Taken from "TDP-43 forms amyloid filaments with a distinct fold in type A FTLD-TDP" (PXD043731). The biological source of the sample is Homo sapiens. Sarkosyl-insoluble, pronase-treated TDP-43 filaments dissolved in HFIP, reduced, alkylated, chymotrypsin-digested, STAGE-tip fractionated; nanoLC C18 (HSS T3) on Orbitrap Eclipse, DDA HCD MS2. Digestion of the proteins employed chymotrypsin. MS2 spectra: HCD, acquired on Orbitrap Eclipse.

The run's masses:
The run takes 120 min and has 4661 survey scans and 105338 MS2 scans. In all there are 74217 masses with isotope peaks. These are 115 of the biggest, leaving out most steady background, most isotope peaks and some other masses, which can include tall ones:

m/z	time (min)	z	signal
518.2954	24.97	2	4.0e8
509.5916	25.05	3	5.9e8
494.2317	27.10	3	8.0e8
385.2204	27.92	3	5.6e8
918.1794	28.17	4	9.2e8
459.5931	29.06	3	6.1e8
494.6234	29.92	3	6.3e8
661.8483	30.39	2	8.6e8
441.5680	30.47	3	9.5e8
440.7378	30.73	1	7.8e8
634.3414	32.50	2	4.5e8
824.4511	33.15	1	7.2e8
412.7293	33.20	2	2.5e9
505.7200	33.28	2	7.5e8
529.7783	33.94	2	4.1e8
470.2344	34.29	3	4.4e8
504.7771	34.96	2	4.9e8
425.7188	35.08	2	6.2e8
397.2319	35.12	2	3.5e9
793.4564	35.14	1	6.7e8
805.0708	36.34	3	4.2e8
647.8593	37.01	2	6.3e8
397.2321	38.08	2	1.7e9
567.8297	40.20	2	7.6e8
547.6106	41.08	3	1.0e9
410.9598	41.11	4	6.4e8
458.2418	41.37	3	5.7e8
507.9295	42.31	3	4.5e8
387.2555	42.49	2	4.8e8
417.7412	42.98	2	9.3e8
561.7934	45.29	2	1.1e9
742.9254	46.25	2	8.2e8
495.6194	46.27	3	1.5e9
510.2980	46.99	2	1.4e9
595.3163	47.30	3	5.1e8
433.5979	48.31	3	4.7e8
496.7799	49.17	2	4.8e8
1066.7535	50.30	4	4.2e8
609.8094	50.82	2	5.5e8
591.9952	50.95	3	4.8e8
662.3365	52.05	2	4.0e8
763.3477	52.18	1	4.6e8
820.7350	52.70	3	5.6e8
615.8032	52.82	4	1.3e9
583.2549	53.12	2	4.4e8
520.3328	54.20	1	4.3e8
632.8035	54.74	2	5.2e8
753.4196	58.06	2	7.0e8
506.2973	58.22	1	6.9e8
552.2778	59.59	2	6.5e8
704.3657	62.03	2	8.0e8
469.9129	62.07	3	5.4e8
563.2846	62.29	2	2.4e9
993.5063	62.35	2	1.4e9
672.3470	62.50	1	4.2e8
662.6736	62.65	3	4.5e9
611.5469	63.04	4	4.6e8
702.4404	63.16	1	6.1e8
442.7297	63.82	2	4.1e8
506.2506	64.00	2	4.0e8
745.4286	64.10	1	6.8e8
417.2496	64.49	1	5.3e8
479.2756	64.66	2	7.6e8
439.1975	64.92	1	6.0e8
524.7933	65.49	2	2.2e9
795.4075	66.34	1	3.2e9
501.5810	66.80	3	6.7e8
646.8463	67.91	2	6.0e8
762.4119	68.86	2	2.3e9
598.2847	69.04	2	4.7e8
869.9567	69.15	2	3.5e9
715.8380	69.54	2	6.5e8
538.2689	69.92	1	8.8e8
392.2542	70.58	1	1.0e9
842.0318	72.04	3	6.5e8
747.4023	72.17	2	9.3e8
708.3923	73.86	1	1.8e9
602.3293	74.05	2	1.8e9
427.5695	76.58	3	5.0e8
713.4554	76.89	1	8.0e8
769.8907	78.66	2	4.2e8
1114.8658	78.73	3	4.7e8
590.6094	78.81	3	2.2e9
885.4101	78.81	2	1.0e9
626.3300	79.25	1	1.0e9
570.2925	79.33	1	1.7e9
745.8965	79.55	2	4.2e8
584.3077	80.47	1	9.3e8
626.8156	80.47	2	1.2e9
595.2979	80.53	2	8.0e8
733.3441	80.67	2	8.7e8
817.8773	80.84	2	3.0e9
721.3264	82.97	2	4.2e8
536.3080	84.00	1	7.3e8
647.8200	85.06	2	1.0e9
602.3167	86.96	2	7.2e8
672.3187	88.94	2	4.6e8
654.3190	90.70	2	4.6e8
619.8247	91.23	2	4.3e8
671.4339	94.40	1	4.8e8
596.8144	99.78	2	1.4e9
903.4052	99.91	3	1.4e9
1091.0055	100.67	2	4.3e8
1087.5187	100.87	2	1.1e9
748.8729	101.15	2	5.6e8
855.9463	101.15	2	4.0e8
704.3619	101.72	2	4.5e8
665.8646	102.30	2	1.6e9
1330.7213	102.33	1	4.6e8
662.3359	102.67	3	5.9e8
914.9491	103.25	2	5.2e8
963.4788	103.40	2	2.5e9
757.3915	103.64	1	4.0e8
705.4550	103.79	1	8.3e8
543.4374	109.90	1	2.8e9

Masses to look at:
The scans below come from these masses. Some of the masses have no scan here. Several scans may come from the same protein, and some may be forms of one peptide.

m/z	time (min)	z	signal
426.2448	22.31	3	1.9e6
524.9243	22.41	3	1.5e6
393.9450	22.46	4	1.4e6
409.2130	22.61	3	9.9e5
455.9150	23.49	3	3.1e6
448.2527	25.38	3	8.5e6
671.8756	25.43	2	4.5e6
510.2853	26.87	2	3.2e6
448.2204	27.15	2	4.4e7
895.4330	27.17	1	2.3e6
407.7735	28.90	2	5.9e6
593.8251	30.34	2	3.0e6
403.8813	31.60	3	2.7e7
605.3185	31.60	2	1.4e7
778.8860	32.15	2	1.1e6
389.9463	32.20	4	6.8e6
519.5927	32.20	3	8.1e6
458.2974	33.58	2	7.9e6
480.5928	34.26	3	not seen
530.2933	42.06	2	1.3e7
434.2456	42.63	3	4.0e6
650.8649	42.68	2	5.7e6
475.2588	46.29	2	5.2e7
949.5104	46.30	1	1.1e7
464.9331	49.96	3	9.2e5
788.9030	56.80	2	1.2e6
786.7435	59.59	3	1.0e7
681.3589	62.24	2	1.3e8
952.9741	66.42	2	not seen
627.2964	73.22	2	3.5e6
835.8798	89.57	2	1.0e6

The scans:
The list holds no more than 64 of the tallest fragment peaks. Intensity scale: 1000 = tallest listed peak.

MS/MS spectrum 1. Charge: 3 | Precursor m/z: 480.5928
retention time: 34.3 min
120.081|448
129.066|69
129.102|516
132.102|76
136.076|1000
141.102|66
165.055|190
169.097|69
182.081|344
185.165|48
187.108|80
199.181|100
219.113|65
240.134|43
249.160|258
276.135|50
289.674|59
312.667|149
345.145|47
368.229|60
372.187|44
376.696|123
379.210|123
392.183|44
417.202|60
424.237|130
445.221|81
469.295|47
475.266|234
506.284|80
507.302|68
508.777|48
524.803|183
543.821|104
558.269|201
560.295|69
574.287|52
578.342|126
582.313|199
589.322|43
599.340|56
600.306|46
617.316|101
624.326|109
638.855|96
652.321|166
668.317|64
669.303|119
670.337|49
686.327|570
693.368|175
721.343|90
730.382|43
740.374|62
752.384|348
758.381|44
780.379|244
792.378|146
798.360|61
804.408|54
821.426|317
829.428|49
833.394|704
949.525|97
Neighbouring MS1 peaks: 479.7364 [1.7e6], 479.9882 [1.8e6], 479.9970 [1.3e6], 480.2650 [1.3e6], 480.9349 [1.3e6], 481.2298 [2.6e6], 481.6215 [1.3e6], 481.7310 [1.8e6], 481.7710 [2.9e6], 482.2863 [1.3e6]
Marked peaks: F immonium at 120.08 | Y immonium at 136.08 | a2 at 249.16 | y5^2 at 289.67 | internal-KQN[+0.9840] at 372.19 | y3 at 379.21 | b3 at 392.18 | y8^2 at 475.27 | y4 at 507.30 | y9^2 at 524.80 | y5 at 578.34 | y10^2 at 582.31 | y11^2 at 638.86 | y6 at 693.37 | b6-NH3 at 730.38 | y7-NH3 at 804.41 | y7 at 821.43 | y8 at 949.53
Interpretation: YLDVKQN[+0.9840]AKGRF (prob. 0.99)

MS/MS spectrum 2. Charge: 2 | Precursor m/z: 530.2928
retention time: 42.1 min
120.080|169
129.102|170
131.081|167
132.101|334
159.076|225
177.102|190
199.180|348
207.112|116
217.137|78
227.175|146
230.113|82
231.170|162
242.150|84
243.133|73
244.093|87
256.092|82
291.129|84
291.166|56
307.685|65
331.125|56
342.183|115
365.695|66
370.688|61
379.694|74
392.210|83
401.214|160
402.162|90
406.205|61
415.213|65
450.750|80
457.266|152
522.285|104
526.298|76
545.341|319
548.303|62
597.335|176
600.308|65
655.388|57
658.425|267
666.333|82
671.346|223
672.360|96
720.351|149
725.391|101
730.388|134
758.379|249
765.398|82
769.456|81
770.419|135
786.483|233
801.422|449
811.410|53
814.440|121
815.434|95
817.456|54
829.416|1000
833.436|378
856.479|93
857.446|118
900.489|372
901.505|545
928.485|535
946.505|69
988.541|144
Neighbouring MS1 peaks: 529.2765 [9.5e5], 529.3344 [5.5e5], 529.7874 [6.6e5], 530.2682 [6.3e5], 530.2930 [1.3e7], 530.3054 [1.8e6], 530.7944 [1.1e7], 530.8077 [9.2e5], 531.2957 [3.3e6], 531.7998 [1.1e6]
Marked peaks: a2 at 131.08 | y1 at 132.10 | b2 at 159.08 | y2 at 231.17 | internal-QI at 242.15 | internal-DQ at 244.09 | b3-H2O at 256.09 | internal-SDQ at 331.13 | b7-H2O^2 at 370.69 | b7^2 at 379.69 | b4 at 402.16 | b8-H2O^2 at 406.21 | b8^2 at 415.21 | y5 at 545.34 | y6 at 658.43 | b6 at 671.35 | a7 at 730.39 | b7 at 758.38 | y7-NH3 at 769.46 | y7 at 786.48 | a8 at 801.42 | b8-H2O at 811.41 | b8 at 829.42 | a9 at 900.49 | y8 at 901.51 | b9 at 928.49 | y9 at 988.54
Interpretation: ASDQIRSAVL (prob. 0.99)

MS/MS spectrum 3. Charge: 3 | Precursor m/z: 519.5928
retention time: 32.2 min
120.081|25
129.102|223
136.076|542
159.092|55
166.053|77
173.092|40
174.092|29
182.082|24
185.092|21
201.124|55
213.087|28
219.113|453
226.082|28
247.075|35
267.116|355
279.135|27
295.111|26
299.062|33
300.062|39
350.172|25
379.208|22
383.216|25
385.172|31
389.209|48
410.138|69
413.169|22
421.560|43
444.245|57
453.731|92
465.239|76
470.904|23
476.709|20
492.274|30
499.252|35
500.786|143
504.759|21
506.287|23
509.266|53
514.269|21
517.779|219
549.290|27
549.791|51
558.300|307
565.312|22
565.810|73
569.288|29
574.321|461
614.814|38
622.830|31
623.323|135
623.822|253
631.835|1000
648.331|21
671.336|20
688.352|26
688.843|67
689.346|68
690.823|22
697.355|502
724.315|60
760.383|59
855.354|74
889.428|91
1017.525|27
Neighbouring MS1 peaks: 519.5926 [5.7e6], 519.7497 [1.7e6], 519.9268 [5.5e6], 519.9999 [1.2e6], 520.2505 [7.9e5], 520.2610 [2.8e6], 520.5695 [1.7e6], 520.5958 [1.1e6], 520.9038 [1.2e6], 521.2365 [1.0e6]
Marked peaks: F immonium at 120.08 | Y immonium at 136.08 | internal-MD at 247.08 | a2 at 267.12 | b2 at 295.11 | y3 at 379.21 | y9^3 at 383.22 | y6^2 at 389.21 | b3 at 410.14 | y10^3 at 421.56 | y7^2 at 453.73 | y11^3 at 465.24 | y8-NH3^2 at 509.27 | y8^2 at 517.78 | y9-H2O^2 at 565.31 | y9-NH3^2 at 565.81 | y9^2 at 574.32 | y10-H2O^2 at 622.83 | y10-NH3^2 at 623.32 | y10^2 at 631.84 | y11-H2O^2 at 688.35 | y11-NH3^2 at 688.84 | y11-NH3^2 iso1 at 689.35 | y11^2 at 697.36 | y6-NH3 at 760.38 | y7-NH3 at 889.43 | y8-NH3 at 1017.53
Interpretation: YMDLKENQRGRF (prob. 0.99)

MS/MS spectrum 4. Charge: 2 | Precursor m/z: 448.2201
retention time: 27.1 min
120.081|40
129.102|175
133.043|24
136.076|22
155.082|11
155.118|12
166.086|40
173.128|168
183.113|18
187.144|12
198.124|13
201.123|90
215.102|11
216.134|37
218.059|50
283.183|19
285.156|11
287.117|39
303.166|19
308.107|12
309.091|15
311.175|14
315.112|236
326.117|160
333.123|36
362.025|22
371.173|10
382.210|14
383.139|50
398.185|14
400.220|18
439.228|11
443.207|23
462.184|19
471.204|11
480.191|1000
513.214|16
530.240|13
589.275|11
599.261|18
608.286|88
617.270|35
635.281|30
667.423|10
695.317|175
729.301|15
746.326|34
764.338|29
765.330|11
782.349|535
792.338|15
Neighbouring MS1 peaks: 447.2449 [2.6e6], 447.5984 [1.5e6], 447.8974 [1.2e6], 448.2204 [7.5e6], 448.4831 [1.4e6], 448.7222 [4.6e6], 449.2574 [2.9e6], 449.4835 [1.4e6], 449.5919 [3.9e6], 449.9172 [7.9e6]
Marked peaks: F immonium at 120.08 | C(cam) immonium at 133.04 | internal-PG at 155.08 | y1 at 166.09 | a2 at 173.13 | b2-H2O at 183.11 | internal-SK-H2O at 198.12 | b2 at 201.12 | internal-SK at 216.13 | internal-GC[+57.0215] at 218.06 | internal-SSK-H2O at 285.16 | internal-SSK at 303.17 | y2-H2O at 308.11 | internal-PGC[+57.0215] at 315.11 | y2 at 326.12 | y3 at 383.14 | internal-SSKP at 400.22 | internal-KPGC[+57.0215] at 443.21 | y4-H2O at 462.18 | y4 at 480.19 | y5 at 608.29 | y6 at 695.32 | y7-H2O at 764.34 | y7-NH3 at 765.33 | y7 at 782.35
Interpretation: ISSKPGC[+57.0215]F (prob. 0.99)

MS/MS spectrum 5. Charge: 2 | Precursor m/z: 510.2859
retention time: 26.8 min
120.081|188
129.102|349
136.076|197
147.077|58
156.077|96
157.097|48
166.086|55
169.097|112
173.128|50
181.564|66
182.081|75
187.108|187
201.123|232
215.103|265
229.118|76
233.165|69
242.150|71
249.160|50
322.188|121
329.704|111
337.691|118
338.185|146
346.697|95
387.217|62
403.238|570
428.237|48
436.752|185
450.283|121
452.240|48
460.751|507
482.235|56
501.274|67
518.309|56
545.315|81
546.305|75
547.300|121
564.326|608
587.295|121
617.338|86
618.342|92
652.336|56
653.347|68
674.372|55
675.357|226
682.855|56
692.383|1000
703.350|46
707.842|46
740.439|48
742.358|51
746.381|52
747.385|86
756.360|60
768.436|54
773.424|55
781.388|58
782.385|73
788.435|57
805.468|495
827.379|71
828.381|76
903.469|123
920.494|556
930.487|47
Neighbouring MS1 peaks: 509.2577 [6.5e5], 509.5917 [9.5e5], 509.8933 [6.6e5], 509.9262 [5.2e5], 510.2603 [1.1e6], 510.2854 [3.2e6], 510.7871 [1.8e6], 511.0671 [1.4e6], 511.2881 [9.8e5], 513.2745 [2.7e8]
Marked peaks: F immonium at 120.08 | y1 at 166.09 | a2 at 187.11 | internal-DI-CO at 201.12 | b2 at 215.10 | internal-DI at 229.12 | internal-IQ at 242.15 | y2 at 322.19 | y5-NH3^2 at 338.19 | y5^2 at 346.70 | y6^2 at 403.24 | y3 at 450.28 | y7-NH3^2 at 452.24 | y7^2 at 460.75 | y4-NH3 at 547.30 | y4 at 564.33 | y5-NH3 at 675.36 | y5 at 692.38 | y6-NH3 at 788.44 | y6 at 805.47 | y7-NH3 at 903.47 | y7 at 920.49
Interpretation: VDIQNKRF (prob. 0.99)

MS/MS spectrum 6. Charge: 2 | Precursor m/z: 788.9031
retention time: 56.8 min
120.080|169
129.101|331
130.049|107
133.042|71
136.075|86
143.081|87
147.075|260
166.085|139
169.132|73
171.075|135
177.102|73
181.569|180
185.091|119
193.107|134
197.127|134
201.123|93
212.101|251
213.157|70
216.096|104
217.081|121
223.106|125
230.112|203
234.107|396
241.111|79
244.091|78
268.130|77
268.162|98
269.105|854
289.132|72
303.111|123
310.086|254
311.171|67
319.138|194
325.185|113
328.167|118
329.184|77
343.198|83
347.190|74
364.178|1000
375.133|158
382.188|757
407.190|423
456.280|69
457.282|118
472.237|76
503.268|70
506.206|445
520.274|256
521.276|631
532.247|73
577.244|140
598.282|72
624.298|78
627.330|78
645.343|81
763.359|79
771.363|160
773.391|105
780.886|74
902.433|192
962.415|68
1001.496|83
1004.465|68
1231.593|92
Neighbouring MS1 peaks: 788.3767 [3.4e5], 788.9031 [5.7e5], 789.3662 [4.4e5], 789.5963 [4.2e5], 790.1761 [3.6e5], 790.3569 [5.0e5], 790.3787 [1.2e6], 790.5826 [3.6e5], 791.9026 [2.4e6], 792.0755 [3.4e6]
Marked peaks: y1-NH3 at 130.05 | C(cam) immonium at 133.04 | b2 at 143.08 | y1 at 147.08 | y2-H2O at 216.10 | y2-NH3 at 217.08 | y2 at 234.11 | b3 at 303.11 | y3 at 347.19 | b5 at 532.25 | b7 at 773.39 | b8 at 902.43 | b9 at 1001.50
Interpretation: AAC[+57.0215]KTLQEVTQLSQ (prob. 0.99)

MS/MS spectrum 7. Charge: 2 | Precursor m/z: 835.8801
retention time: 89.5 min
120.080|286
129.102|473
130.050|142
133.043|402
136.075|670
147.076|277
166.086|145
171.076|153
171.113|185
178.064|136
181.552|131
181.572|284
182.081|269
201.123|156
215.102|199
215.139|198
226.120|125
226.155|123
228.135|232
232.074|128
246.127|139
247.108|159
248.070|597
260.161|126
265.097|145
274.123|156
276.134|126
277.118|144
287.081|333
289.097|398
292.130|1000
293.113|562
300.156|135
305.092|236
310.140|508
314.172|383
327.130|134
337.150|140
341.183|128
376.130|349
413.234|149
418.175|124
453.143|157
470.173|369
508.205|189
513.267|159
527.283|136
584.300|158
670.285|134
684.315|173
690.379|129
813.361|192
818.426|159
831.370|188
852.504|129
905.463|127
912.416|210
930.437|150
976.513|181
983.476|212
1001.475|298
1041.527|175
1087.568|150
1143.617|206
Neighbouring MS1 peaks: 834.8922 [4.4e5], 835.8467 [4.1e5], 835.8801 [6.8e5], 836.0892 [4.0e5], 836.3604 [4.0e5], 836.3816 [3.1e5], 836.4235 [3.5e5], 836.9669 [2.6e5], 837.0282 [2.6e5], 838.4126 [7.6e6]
Marked peaks: C(cam) immonium at 133.04 | Y immonium at 136.08 | y1 at 182.08 | internal-LGG at 228.14 | b3-H2O at 287.08 | y2-H2O at 292.13 | y2-NH3 at 293.11 | internal-GLE at 300.16 | b3 at 305.09 | y2 at 310.14 | internal-SC[+57.0215]Q at 376.13 | b4 at 418.18 | y3-NH3 at 453.14 | y3 at 470.17 | y5 at 670.29 | b8-H2O at 684.32 | b9-H2O at 813.36 | b9 at 831.37 | b10-H2O at 912.42 | b10 at 930.44 | b11 at 1001.48
Interpretation: GSC[+57.0215]LGGGLEVAISC[+57.0215]QY (prob. 0.99)

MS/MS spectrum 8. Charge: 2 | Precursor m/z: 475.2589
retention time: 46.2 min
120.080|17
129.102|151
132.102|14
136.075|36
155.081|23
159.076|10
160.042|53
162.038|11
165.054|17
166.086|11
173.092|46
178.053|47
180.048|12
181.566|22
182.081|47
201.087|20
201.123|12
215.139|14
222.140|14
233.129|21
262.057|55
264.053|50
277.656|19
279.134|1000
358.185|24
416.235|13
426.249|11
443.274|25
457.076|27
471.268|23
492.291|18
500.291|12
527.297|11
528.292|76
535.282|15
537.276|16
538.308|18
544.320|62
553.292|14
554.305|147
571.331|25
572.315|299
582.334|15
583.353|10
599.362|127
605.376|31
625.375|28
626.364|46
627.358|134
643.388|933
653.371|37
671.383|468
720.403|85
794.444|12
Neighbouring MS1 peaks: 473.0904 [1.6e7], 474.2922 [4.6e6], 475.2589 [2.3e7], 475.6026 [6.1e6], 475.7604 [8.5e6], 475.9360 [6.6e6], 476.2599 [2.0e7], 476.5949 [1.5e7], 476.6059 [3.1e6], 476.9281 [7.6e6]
Marked peaks: Y immonium at 136.08 | y1 at 182.08 | internal-SI at 201.12 | internal-IT at 215.14 | b5-H2O^2 at 277.66 | y2 at 279.13 | b3 at 358.19 | a4 at 443.27 | b4 at 471.27 | a5 at 544.32 | b5-H2O at 554.31 | b5 at 572.32 | a6 at 643.39 | b6-H2O at 653.37 | b6 at 671.38
Interpretation: RNSITVPY (prob. 0.90)

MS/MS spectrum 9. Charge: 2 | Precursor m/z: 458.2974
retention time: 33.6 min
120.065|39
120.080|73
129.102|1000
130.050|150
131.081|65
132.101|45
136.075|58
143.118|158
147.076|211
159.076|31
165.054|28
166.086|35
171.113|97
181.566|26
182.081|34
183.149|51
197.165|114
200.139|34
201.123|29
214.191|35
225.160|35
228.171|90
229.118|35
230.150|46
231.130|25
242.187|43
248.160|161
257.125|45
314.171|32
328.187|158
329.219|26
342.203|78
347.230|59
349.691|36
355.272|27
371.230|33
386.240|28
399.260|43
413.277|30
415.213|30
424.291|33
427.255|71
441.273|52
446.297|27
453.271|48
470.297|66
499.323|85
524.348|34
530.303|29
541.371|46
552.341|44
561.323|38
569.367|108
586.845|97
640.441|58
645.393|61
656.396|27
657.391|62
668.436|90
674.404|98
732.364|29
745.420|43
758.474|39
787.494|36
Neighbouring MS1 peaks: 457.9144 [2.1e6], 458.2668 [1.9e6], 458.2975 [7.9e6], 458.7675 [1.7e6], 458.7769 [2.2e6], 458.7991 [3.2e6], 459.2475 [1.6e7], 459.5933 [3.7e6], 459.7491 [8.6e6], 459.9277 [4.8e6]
Marked peaks: y1 at 120.07 | a2 at 214.19 | b2-NH3 at 225.16 | y2-H2O at 230.15 | b2 at 242.19 | y2 at 248.16 | internal-DVV at 314.17 | internal-IDV at 328.19 | y3-H2O at 329.22 | internal-IID at 342.20 | y3 at 347.23 | b3 at 355.27 | internal-IDVV at 427.26 | internal-IIDV at 441.27 | y4 at 446.30 | b4-NH3 at 453.27 | b4 at 470.30 | a5 at 541.37 | b5-NH3 at 552.34 | y5 at 561.32 | b5 at 569.37 | a6 at 640.44 | y6-H2O at 656.40 | y6-NH3 at 657.39 | b6 at 668.44 | y6 at 674.40 | y7 at 787.49
Interpretation: KIIDVVKT (prob. 0.99)

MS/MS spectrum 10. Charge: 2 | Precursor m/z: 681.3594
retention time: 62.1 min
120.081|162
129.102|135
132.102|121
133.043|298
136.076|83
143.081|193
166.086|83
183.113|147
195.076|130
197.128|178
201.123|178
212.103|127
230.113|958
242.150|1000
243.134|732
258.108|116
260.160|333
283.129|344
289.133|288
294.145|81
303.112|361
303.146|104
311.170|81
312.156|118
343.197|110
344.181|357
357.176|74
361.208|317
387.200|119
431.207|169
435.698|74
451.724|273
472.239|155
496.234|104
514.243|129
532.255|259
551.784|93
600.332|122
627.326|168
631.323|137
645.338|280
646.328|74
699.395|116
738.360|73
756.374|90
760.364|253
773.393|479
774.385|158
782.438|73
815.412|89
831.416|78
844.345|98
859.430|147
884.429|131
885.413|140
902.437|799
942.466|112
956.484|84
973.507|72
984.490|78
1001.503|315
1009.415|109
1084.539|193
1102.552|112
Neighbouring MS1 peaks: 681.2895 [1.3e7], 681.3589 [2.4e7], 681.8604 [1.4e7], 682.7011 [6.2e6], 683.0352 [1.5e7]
Compared with scan 6, the neutral mass is about 215.09 Da lighter. The peaks in common include that scan's b2, b3, b5, b7, b8 and b9. Shifted by that mass: scan 6's y3 to 132.10 (y1 here).
Marked peaks: y1 at 132.10 | C(cam) immonium at 133.04 | b2 at 143.08 | internal-VT-H2O at 183.11 | internal-VT at 201.12 | internal-TQ-H2O at 212.10 | internal-TQ at 230.11 | y2-H2O at 242.15 | y2-NH3 at 243.13 | internal-QE at 258.11 | y2 at 260.16 | internal-C[+57.0215]K at 289.13 | b3 at 303.11 | y3-H2O at 343.20 | y3-NH3 at 344.18 | internal-QEV at 357.18 | y3 at 361.21 | b7^2 at 387.20 | b4 at 431.21 | b8^2 at 451.72 | internal-TLQE at 472.24 | b5-H2O at 514.24 | b5 at 532.26 | b10^2 at 551.78 | b6-H2O at 627.33 | b6 at 645.34 | b7-NH3 at 756.37 | b7 at 773.39 | b8-H2O at 884.43 | b8-NH3 at 885.41 | b8 at 902.44 | a9 at 973.51 | b9-NH3 at 984.49 | b9 at 1001.50 | b10-H2O at 1084.54 | b10 at 1102.55
Interpretation: AAC[+57.0215]KTLQEVTQL (prob. 0.99)

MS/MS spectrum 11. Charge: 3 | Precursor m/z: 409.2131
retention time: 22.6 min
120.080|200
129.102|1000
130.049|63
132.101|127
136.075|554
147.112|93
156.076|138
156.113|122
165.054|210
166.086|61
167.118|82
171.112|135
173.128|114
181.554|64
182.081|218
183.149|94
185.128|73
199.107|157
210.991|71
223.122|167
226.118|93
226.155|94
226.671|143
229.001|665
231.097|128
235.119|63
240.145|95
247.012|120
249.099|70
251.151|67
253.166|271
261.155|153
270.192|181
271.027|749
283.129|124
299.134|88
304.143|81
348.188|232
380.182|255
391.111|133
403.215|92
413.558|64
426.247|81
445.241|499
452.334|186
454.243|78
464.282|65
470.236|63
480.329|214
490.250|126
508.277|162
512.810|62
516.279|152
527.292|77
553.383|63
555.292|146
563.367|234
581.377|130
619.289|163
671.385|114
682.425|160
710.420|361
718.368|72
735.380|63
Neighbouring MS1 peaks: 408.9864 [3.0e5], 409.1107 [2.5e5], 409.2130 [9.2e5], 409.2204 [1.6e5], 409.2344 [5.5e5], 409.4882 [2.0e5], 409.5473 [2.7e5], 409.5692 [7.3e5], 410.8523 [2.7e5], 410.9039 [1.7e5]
Marked peaks: Y immonium at 136.08 | y1 at 182.08 | b2-CH4SO at 240.15 | y2 at 283.13 | b2 at 304.14 | y3 at 380.18 | b3 at 403.22 | b4-CH4SO at 426.25 | b4 at 490.25 | y4 at 508.28 | b5-CH4SO at 555.29 | b5 at 619.29 | b6 at 718.37
Interpretation: M[+15.9949]RVSEVKPTY (prob. 0.99)

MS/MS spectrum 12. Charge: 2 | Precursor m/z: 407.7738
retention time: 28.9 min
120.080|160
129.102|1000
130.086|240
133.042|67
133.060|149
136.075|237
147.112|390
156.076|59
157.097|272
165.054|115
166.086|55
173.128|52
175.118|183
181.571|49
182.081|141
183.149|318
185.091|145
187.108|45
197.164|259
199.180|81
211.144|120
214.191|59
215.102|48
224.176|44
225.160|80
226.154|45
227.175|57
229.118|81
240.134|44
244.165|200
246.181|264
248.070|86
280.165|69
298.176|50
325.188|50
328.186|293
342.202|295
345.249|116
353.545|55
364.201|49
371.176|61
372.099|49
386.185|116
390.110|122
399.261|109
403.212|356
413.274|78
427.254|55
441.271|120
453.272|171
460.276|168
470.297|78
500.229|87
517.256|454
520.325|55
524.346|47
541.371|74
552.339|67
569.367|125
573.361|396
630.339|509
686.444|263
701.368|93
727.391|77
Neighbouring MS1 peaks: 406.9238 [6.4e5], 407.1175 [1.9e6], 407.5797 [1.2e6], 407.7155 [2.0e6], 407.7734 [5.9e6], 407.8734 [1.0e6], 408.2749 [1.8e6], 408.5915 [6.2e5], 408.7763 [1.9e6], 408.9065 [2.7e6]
Compared with scan 9, the neutral mass is about 101.05 Da lighter. Recurring here: scan 9's b4 and b5. Shifted by that mass: scan 9's y2 to 147.11 (y1 here), y3 to 246.18 (y2 here), y4 to 345.25 (y3 here), y5 to 460.28 (y4 here), y6 to 573.36 (y5 here).
Marked peaks: y1-H2O at 129.10 | y1-NH3 at 130.09 | y1 at 147.11 | a2 at 214.19 | b2-H2O at 224.18 | b2-NH3 at 225.16 | y2 at 246.18 | internal-IDV at 328.19 | internal-IID at 342.20 | y3 at 345.25 | prec-NH3^2 at 399.26 | internal-IDVV at 427.25 | internal-IIDV at 441.27 | b4-NH3 at 453.27 | y4 at 460.28 | b4 at 470.30 | a5 at 541.37 | b5-NH3 at 552.34 | b5 at 569.37 | y5 at 573.36 | y6 at 686.44
Interpretation: KIIDVVK (prob. 0.99)

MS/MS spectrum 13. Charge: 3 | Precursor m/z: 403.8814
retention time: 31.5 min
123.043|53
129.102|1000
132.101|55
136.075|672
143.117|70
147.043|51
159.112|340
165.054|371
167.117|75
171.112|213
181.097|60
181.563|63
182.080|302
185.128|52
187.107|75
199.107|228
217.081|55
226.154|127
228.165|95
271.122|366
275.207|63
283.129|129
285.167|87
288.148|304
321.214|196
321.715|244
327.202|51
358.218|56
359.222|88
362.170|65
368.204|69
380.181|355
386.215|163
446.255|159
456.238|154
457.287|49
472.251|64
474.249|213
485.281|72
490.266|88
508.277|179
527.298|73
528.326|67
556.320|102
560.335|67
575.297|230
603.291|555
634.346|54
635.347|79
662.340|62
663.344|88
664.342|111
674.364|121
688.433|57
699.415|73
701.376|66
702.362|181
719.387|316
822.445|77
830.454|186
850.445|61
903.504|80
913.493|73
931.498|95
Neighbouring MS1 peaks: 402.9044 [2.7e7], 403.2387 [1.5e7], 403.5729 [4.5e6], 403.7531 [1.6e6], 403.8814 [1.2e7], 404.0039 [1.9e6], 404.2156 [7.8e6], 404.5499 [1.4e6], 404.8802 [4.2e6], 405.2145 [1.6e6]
Compared with scan 11, this peptide measures about 16.00 Da lighter. The peaks in common include scan 11's y1, y2, y3 and y4. Moved by the same mass: scan 11's b2 to 288.15, b4 to 474.25, b5 to 603.29, b6 to 702.36.
Marked peaks: Y immonium at 136.08 | y1 at 182.08 | b2-NH3 at 271.12 | y2 at 283.13 | b2 at 288.15 | internal-KPT at 327.20 | a3 at 359.22 | y3-H2O at 362.17 | y3 at 380.18 | a4 at 446.26 | b4-H2O at 456.24 | internal-RVSE at 472.25 | b4 at 474.25 | y4-H2O at 490.27 | y4 at 508.28 | a5 at 575.30 | b5 at 603.29 | a6 at 674.36 | b6 at 702.36 | b7 at 830.45
Interpretation: MRVSEVKPTY (prob. 0.99)

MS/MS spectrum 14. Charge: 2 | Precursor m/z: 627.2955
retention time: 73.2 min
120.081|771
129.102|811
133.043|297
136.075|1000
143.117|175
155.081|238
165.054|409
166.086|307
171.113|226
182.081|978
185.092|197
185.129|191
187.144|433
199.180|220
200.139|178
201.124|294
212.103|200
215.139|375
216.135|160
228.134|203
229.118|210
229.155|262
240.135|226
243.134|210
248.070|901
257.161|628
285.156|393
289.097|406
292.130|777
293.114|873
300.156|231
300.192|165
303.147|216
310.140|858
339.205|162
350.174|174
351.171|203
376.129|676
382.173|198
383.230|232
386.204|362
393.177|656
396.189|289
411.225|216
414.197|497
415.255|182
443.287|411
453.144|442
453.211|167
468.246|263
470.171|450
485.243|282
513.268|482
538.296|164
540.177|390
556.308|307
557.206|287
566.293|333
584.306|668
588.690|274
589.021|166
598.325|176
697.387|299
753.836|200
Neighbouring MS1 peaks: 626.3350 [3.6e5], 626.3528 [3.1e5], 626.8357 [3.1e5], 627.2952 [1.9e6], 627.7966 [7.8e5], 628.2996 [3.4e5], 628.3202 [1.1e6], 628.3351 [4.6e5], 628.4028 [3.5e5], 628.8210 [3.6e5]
Compared with scan 7, the neutral mass is about 417.17 Da lighter. The peaks in common include that scan's y1, y2 and y3. Moved by the same mass: that scan's b9 to 414.20 (b5 here), b10 to 513.27 (b6 here), b11 to 584.31 (b7 here).
Marked peaks: C(cam) immonium at 133.04 | Y immonium at 136.08 | y1 at 182.08 | internal-GGL at 228.13 | a4 at 257.16 | b4 at 285.16 | y2-H2O at 292.13 | y2-NH3 at 293.11 | internal-GLE at 300.16 | y2 at 310.14 | internal-SC[+57.0215]Q at 376.13 | a5 at 386.20 | b5-H2O at 396.19 | b5 at 414.20 | y3-NH3 at 453.14 | y3 at 470.17 | b6 at 513.27 | y4-NH3 at 540.18 | a7 at 556.31 | y4 at 557.21 | b7-H2O at 566.29 | b7 at 584.31 | b8 at 697.39
Interpretation: GGGLEVAISC[+57.0215]QY (prob. 0.99)

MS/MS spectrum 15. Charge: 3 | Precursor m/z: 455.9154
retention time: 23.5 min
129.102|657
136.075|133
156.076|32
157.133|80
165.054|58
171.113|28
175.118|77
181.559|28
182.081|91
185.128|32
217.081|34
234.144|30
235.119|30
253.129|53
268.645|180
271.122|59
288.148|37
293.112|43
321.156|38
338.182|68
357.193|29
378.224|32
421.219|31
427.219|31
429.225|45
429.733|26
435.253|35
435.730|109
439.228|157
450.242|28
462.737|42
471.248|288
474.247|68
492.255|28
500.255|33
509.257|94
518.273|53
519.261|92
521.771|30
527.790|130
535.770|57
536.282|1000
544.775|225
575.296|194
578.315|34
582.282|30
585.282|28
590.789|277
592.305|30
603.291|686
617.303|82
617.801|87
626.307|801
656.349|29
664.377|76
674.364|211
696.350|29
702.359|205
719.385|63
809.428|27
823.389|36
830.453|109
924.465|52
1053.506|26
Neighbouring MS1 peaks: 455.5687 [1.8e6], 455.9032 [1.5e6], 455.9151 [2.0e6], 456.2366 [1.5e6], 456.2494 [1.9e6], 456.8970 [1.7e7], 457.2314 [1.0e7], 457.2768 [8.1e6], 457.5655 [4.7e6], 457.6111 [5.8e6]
Against scan 13, the neutral mass is about 156.10 Da heavier. Shared peaks include scan 13's b2, b4, b5, b6 and b7. Shifted by that mass: that scan's y1 to 338.18 (y2 here), y2 to 439.23 (y3 here), y3 to 536.28 (y4 here), y4 to 664.38 (y5 here).
Marked peaks: Y immonium at 136.08 | y1 at 175.12 | internal-SE at 217.08 | y4^2 at 268.65 | b2-NH3 at 271.12 | b2 at 288.15 | y2-NH3 at 321.16 | y2 at 338.18 | y3-H2O at 421.22 | y3 at 439.23 | prec-NH3^3 at 450.24 | b4 at 474.25 | y4-H2O at 518.27 | y4-NH3 at 519.26 | y4 at 536.28 | a5 at 575.30 | b5-H2O at 585.28 | b5 at 603.29 | y5 at 664.38 | a6 at 674.36 | b6 at 702.36 | b7 at 830.45
Interpretation: MRVSEVKPTYR (prob. 0.99)

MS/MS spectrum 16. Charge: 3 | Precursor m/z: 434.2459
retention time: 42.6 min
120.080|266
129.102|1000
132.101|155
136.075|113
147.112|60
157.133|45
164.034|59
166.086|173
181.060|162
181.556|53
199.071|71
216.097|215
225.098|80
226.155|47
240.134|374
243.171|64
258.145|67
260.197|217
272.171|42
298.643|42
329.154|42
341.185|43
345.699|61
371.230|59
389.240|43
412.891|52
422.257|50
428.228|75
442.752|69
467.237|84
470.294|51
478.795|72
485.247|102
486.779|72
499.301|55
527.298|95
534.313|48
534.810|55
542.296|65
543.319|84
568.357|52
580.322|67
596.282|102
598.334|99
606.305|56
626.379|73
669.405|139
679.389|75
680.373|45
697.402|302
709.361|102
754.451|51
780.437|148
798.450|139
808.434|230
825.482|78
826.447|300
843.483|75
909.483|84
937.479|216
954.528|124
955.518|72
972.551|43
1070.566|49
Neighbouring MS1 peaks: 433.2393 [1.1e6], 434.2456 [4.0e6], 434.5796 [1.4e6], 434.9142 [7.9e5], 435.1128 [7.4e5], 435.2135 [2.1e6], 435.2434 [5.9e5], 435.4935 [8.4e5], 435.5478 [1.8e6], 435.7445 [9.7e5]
Marked peaks: y1 at 132.10 | b2-NH3 at 199.07 | b2 at 216.10 | y2-NH3 at 243.17 | y2 at 260.20 | y3-H2O at 371.23 | y3 at 389.24 | y4-H2O at 470.29 | y8^2 at 478.80 | y9-H2O^2 at 534.31 | y9-NH3^2 at 534.81 | y9^2 at 543.32
Interpretation: SQEAQRIVEKL (prob. 0.99)

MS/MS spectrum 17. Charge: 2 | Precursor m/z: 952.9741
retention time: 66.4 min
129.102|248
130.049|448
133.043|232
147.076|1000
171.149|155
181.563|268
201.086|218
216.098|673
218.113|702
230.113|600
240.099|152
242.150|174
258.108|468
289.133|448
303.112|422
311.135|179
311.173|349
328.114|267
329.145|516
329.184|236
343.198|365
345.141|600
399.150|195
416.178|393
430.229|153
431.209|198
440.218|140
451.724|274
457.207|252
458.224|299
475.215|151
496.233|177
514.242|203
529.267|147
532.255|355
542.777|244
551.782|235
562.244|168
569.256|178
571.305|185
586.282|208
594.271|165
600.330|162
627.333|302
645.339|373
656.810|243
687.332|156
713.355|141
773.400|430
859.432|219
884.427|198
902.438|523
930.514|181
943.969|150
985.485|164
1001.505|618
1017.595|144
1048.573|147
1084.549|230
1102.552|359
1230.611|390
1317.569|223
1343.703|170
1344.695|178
Relative to scan 6, the neutral mass is about 328.14 Da heavier. Shared peaks include scan 6's b3, b5, b7, b8, b9 and y1. Moved by the same mass: scan 6's y2 to 562.24 (y5 here).
Marked peaks: y1-NH3 at 130.05 | C(cam) immonium at 133.04 | y1 at 147.08 | y2-NH3 at 201.09 | internal-SQ at 216.10 | y2 at 218.11 | internal-TQ at 230.11 | internal-QE-H2O at 240.10 | internal-LQ at 242.15 | internal-QE at 258.11 | internal-C[+57.0215]K at 289.13 | b3 at 303.11 | internal-VTQ-H2O at 311.17 | y3-H2O at 329.15 | internal-VTQ at 329.18 | internal-TLQ at 343.20 | internal-SQE at 345.14 | internal-SQEA at 416.18 | internal-TQLS at 430.23 | b4 at 431.21 | b8^2 at 451.72 | y4-H2O at 457.21 | internal-QEVT at 458.22 | y4 at 475.22 | b5-H2O at 514.24 | b5 at 532.26 | b10-H2O^2 at 542.78 | b10^2 at 551.78 | y5 at 562.24 | b6-H2O at 627.33 | b6 at 645.34 | b7 at 773.40 | b8-H2O at 884.43 | b8 at 902.44 | prec-H2O^2 at 943.97 | y9-H2O at 985.49 | b9 at 1001.51 | b10-H2O at 1084.55 | b10 at 1102.55 | b11 at 1230.61 | b12 at 1343.70
Interpretation: AAC[+57.0215]KTLQEVTQLSQEAQ (prob. 0.99)

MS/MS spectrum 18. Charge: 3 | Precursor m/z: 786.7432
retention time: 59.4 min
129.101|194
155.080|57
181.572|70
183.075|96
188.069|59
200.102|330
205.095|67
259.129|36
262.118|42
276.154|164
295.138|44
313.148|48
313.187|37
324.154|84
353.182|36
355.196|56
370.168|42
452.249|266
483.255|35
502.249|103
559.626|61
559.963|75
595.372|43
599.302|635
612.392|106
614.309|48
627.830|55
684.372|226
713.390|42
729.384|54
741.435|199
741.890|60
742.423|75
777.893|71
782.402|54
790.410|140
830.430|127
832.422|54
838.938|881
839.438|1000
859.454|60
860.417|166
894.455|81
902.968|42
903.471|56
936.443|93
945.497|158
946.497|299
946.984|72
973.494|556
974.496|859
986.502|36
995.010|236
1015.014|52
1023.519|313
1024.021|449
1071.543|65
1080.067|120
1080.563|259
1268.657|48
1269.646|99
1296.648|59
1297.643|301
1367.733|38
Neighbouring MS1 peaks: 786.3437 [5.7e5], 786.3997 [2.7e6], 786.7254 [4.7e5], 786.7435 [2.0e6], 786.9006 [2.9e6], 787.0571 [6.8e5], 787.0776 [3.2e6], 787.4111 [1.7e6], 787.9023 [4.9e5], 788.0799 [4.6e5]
Marked peaks: internal-GP at 155.08 | b2-NH3 at 183.08 | b2 at 200.10 | internal-PSQ-H2O at 295.14 | internal-PSQ at 313.15 | b3 at 313.19 | b4-NH3 at 353.18 | internal-LGPS at 355.20 | y5-NH3 at 595.37 | y5 at 612.39 | y11^2 at 627.83 | y12^2 at 684.37 | y6 at 741.44 | y13^2 at 741.89 | y14^2 at 790.41 | y15-NH3^2 at 830.43 | y15^2 at 838.94 | y7-NH3 at 839.44 | y16-NH3^2 at 894.46 | y16^2 at 902.97 | y16^2 iso1 at 903.47 | y18-NH3^2 at 986.50 | y18^2 at 995.01 | y19-NH3^2 at 1015.01 | y19^2 at 1023.52 | y19^2 iso1 at 1024.02 | y20-NH3^2 at 1071.54 | y20^2 at 1080.07 | y20^2 iso1 at 1080.56 | y12 at 1367.73
Interpretation: AQLGPSQPPDLAQAQDEPRRAL (prob. 0.99)

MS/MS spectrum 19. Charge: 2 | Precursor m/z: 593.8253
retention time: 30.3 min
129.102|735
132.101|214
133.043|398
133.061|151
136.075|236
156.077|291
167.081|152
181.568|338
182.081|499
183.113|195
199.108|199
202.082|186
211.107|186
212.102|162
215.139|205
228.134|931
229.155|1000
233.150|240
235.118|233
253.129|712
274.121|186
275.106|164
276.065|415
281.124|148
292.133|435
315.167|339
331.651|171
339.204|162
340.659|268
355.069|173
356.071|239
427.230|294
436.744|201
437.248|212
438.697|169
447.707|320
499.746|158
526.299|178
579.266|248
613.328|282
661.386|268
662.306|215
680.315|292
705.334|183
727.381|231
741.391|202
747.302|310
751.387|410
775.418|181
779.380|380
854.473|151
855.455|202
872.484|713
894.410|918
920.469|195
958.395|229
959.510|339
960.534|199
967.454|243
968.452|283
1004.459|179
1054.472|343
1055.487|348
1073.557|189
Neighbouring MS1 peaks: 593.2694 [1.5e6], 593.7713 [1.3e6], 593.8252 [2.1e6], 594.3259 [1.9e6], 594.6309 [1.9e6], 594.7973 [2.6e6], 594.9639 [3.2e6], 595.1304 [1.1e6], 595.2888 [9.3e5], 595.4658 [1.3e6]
Marked peaks: y1 at 132.10 | b2-NH3 at 211.11 | y2-H2O at 215.14 | b2 at 228.13 | y2 at 233.15 | b3 at 315.17 | internal-PNSK at 427.23 | y8^2 at 436.74 | y8^2 iso1 at 437.25 | internal-PNSKV at 526.30 | y6 at 661.39 | b7 at 741.39 | y7 at 775.42 | y8-H2O at 854.47 | y8-NH3 at 855.46 | y8 at 872.48 | y9 at 959.51 | y10 at 1073.56
Interpretation: INSPNSKVNTL (prob. 0.99)

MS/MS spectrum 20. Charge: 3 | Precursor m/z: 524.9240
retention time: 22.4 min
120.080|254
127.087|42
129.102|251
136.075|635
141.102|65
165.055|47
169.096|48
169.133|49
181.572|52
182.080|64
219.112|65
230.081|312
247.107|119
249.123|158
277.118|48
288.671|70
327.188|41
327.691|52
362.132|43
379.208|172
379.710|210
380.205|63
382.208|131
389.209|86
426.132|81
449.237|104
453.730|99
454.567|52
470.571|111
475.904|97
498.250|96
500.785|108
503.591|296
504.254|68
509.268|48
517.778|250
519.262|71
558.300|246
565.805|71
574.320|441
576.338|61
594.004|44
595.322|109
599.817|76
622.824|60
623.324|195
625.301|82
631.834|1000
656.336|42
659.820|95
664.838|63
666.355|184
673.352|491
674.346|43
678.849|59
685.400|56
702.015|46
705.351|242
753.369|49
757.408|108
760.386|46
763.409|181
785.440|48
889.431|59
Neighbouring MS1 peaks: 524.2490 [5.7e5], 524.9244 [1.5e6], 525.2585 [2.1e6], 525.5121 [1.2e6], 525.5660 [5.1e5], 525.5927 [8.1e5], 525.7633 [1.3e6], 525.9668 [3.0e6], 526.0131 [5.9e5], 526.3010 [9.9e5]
Compared with scan 3, the neutral mass is about 15.99 Da heavier. The peaks in common include that scan's y3, y6^2, y7^2, y8^2, y9^2 and y10^2. Shifted by that mass, divided by the ion's charge: that scan's b3 to 426.13, y11^2 to 705.35, y11^3 to 470.57.
Marked peaks: F immonium at 120.08 | Y immonium at 136.08 | b2-CH4SO at 247.11 | b3-CH4SO at 362.13 | y3 at 379.21 | y6^2 at 389.21 | b3 at 426.13 | y7^2 at 453.73 | y11^3 at 470.57 | prec-CH4SO^3 at 503.59 | y8-NH3^2 at 509.27 | y8^2 at 517.78 | y9-NH3^2 at 565.81 | y9^2 at 574.32 | y10-H2O^2 at 622.82 | y10-NH3^2 at 623.32 | y10^2 at 631.83 | y11-CH4SO^2 at 673.35 | y11^2 at 705.35 | y6-NH3 at 760.39 | y7-NH3 at 889.43
Interpretation: YM[+15.9949]DLKENQRGRF (prob. 0.99)

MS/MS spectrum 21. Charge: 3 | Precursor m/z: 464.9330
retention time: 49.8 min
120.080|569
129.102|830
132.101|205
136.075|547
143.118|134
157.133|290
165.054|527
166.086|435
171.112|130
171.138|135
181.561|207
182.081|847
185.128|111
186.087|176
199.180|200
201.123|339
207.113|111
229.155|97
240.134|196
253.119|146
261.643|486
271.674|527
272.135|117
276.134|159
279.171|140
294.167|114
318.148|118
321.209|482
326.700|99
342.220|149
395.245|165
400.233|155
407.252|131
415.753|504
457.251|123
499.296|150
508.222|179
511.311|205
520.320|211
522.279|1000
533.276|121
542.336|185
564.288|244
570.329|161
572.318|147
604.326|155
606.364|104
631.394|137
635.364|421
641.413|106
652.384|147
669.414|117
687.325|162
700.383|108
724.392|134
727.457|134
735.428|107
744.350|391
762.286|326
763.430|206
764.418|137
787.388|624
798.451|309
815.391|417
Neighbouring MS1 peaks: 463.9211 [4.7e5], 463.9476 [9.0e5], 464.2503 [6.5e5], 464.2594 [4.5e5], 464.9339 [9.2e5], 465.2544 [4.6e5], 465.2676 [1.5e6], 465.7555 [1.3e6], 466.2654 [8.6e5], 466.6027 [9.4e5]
Marked peaks: Y immonium at 136.08 | y1 at 182.08 | y2 at 253.12 | b2 at 272.14 | b6-NH3^2 at 326.70 | b3 at 400.23 | b4 at 457.25 | b9-H2O^2 at 511.31 | b9^2 at 520.32 | b5 at 570.33 | b11^2 at 606.36 | a6 at 641.41 | b6-NH3 at 652.38 | b6 at 669.41 | y6 at 724.39 | b7 at 798.45
Interpretation: RDKGLVEKLTAY (prob. 0.99)

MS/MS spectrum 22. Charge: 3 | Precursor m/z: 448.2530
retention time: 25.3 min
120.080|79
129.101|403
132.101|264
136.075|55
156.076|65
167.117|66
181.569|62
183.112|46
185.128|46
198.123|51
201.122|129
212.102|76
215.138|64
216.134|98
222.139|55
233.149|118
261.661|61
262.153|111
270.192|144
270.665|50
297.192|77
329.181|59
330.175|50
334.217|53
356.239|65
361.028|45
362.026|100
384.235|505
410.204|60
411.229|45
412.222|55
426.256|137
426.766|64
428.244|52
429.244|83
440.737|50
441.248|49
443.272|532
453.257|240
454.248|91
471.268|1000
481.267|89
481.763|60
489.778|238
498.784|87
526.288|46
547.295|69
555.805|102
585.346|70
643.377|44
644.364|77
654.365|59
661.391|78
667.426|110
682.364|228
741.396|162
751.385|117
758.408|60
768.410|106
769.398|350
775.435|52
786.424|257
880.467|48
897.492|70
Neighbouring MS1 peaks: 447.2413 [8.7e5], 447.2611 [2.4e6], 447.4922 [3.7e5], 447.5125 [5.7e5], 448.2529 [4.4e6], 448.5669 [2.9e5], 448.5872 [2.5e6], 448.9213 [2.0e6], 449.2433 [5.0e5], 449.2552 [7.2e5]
Relative to scan 19, this peptide measures about 156.10 Da heavier. Shared peaks include scan 19's y1, y2, y6 and y7. Shifted by that mass: that scan's b2 to 384.24 (b3 here), b3 to 471.27 (b4 here), b7 to 897.49 (b8 here).
Marked peaks: y1 at 132.10 | internal-SK-H2O at 198.12 | internal-PN at 212.10 | y2-H2O at 215.14 | internal-SK at 216.13 | y2 at 233.15 | b2 at 270.19 | y3-H2O at 329.18 | internal-NSK at 330.18 | a3 at 356.24 | b3 at 384.24 | internal-INSP at 412.22 | internal-NSKV at 429.24 | b8-NH3^2 at 440.74 | a4 at 443.27 | b4-H2O at 453.26 | b4 at 471.27 | b9-H2O^2 at 489.78 | b9^2 at 498.78 | b10-NH3^2 at 547.30 | b10^2 at 555.81 | y6-H2O at 643.38 | y6-NH3 at 644.36 | a6 at 654.37 | y6 at 661.39 | b6 at 682.36 | a7 at 741.40 | b7-H2O at 751.39 | y7-NH3 at 758.41 | b7 at 769.40 | y7 at 775.44 | b8-NH3 at 880.47 | b8 at 897.49
Interpretation: RINSPNSKVNTL (prob. 0.99)

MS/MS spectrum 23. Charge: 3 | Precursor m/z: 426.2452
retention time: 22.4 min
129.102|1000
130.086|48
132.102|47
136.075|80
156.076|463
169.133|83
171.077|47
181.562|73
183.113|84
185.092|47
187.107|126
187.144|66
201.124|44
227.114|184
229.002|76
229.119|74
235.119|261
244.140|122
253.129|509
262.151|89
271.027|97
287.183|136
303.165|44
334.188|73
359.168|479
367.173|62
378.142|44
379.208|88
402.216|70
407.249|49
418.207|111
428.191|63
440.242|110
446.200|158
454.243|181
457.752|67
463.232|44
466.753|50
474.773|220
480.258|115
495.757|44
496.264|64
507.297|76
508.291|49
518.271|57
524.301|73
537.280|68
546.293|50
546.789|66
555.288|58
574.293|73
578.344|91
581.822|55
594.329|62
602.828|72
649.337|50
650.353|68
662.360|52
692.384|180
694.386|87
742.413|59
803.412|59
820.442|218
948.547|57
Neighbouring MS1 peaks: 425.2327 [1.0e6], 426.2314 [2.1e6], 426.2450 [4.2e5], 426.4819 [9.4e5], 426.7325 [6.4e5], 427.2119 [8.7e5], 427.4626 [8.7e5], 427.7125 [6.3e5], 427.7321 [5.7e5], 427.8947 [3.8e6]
Marked peaks: a2 at 201.12 | b2 at 229.12 | y3 at 379.21 | y7-NH3^2 at 402.22 | y8^2 at 474.77 | y4 at 507.30 | y9^2 at 524.30 | y5 at 578.34 | y10^2 at 581.82 | y6 at 692.38 | y7-NH3 at 803.41 | y7 at 820.44 | y8 at 948.55
Interpretation: LDVKQNAKGRF isolated at M+1 (prob. 0.99)

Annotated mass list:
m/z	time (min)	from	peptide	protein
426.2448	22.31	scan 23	LDVKQNAKGRF isolated at M+1	PURA (or a close relative)
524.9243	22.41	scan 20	YM[+15.9949]DLKENQRGRF	PURA
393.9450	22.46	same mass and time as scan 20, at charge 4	YM[+15.9949]DLKENQRGRF	PURA
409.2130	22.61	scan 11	M[+15.9949]RVSEVKPTY	PURA
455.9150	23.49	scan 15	MRVSEVKPTYR	PURA
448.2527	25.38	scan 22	RINSPNSKVNTL	HADHA
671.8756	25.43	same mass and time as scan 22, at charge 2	RINSPNSKVNTL	HADHA
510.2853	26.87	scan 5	VDIQNKRF	PURA
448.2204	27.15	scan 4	ISSKPGC[+57.0215]F	HADHA
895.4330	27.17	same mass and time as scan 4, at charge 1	ISSKPGC[+57.0215]F	HADHA
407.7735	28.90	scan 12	KIIDVVK	HADHA
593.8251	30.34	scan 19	INSPNSKVNTL	HADHA
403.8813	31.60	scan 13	MRVSEVKPTY	PURA
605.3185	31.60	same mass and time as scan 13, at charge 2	MRVSEVKPTY	PURA
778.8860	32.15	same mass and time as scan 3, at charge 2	YMDLKENQRGRF	PURA
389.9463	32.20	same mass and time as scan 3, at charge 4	YMDLKENQRGRF	PURA
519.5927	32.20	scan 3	YMDLKENQRGRF	PURA
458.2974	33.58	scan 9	KIIDVVKT	HADHA
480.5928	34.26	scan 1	YLDVKQN[+0.9840]AKGRF	PURA (or a close relative)
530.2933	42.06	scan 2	ASDQIRSAVL	HADHA
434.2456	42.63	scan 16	SQEAQRIVEKL	HADHA
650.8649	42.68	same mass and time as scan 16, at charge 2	SQEAQRIVEKL	HADHA
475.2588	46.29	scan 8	RNSITVPY	PURA
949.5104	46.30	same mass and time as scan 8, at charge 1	RNSITVPY	PURA
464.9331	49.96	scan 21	RDKGLVEKLTAY	HADHA
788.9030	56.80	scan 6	AAC[+57.0215]KTLQEVTQLSQ	HADHA
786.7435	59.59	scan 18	AQLGPSQPPDLAQAQDEPRRAL	PURA
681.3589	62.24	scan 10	AAC[+57.0215]KTLQEVTQL	HADHA
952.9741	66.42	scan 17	AAC[+57.0215]KTLQEVTQLSQEAQ	HADHA
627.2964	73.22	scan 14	GGGLEVAISC[+57.0215]QY	HADHA
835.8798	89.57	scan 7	GSC[+57.0215]LGGGLEVAISC[+57.0215]QY	HADHA

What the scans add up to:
- Scans 1, 3, 5, 8, 11, 13, 15, 18, 20 and 23: 8 peptides of Transcriptional activator protein Pur-alpha (PURA, Q00577). These scans cover residues 66-85, 122-143, 156-167 and 244-261 of its 322 residues. 2 of the peptides could also come from a close relative.
- Scans 2, 4, 6, 7, 9, 10, 12, 14, 16, 17, 19, 21 and 22: 13 peptides of Trifunctional enzyme subunit alpha, mitochondrial (HADHA, P40939). These scans cover residues 53-64, 81-98, 108-130, 143-158, 260-271 and 303-310 of its 763 residues.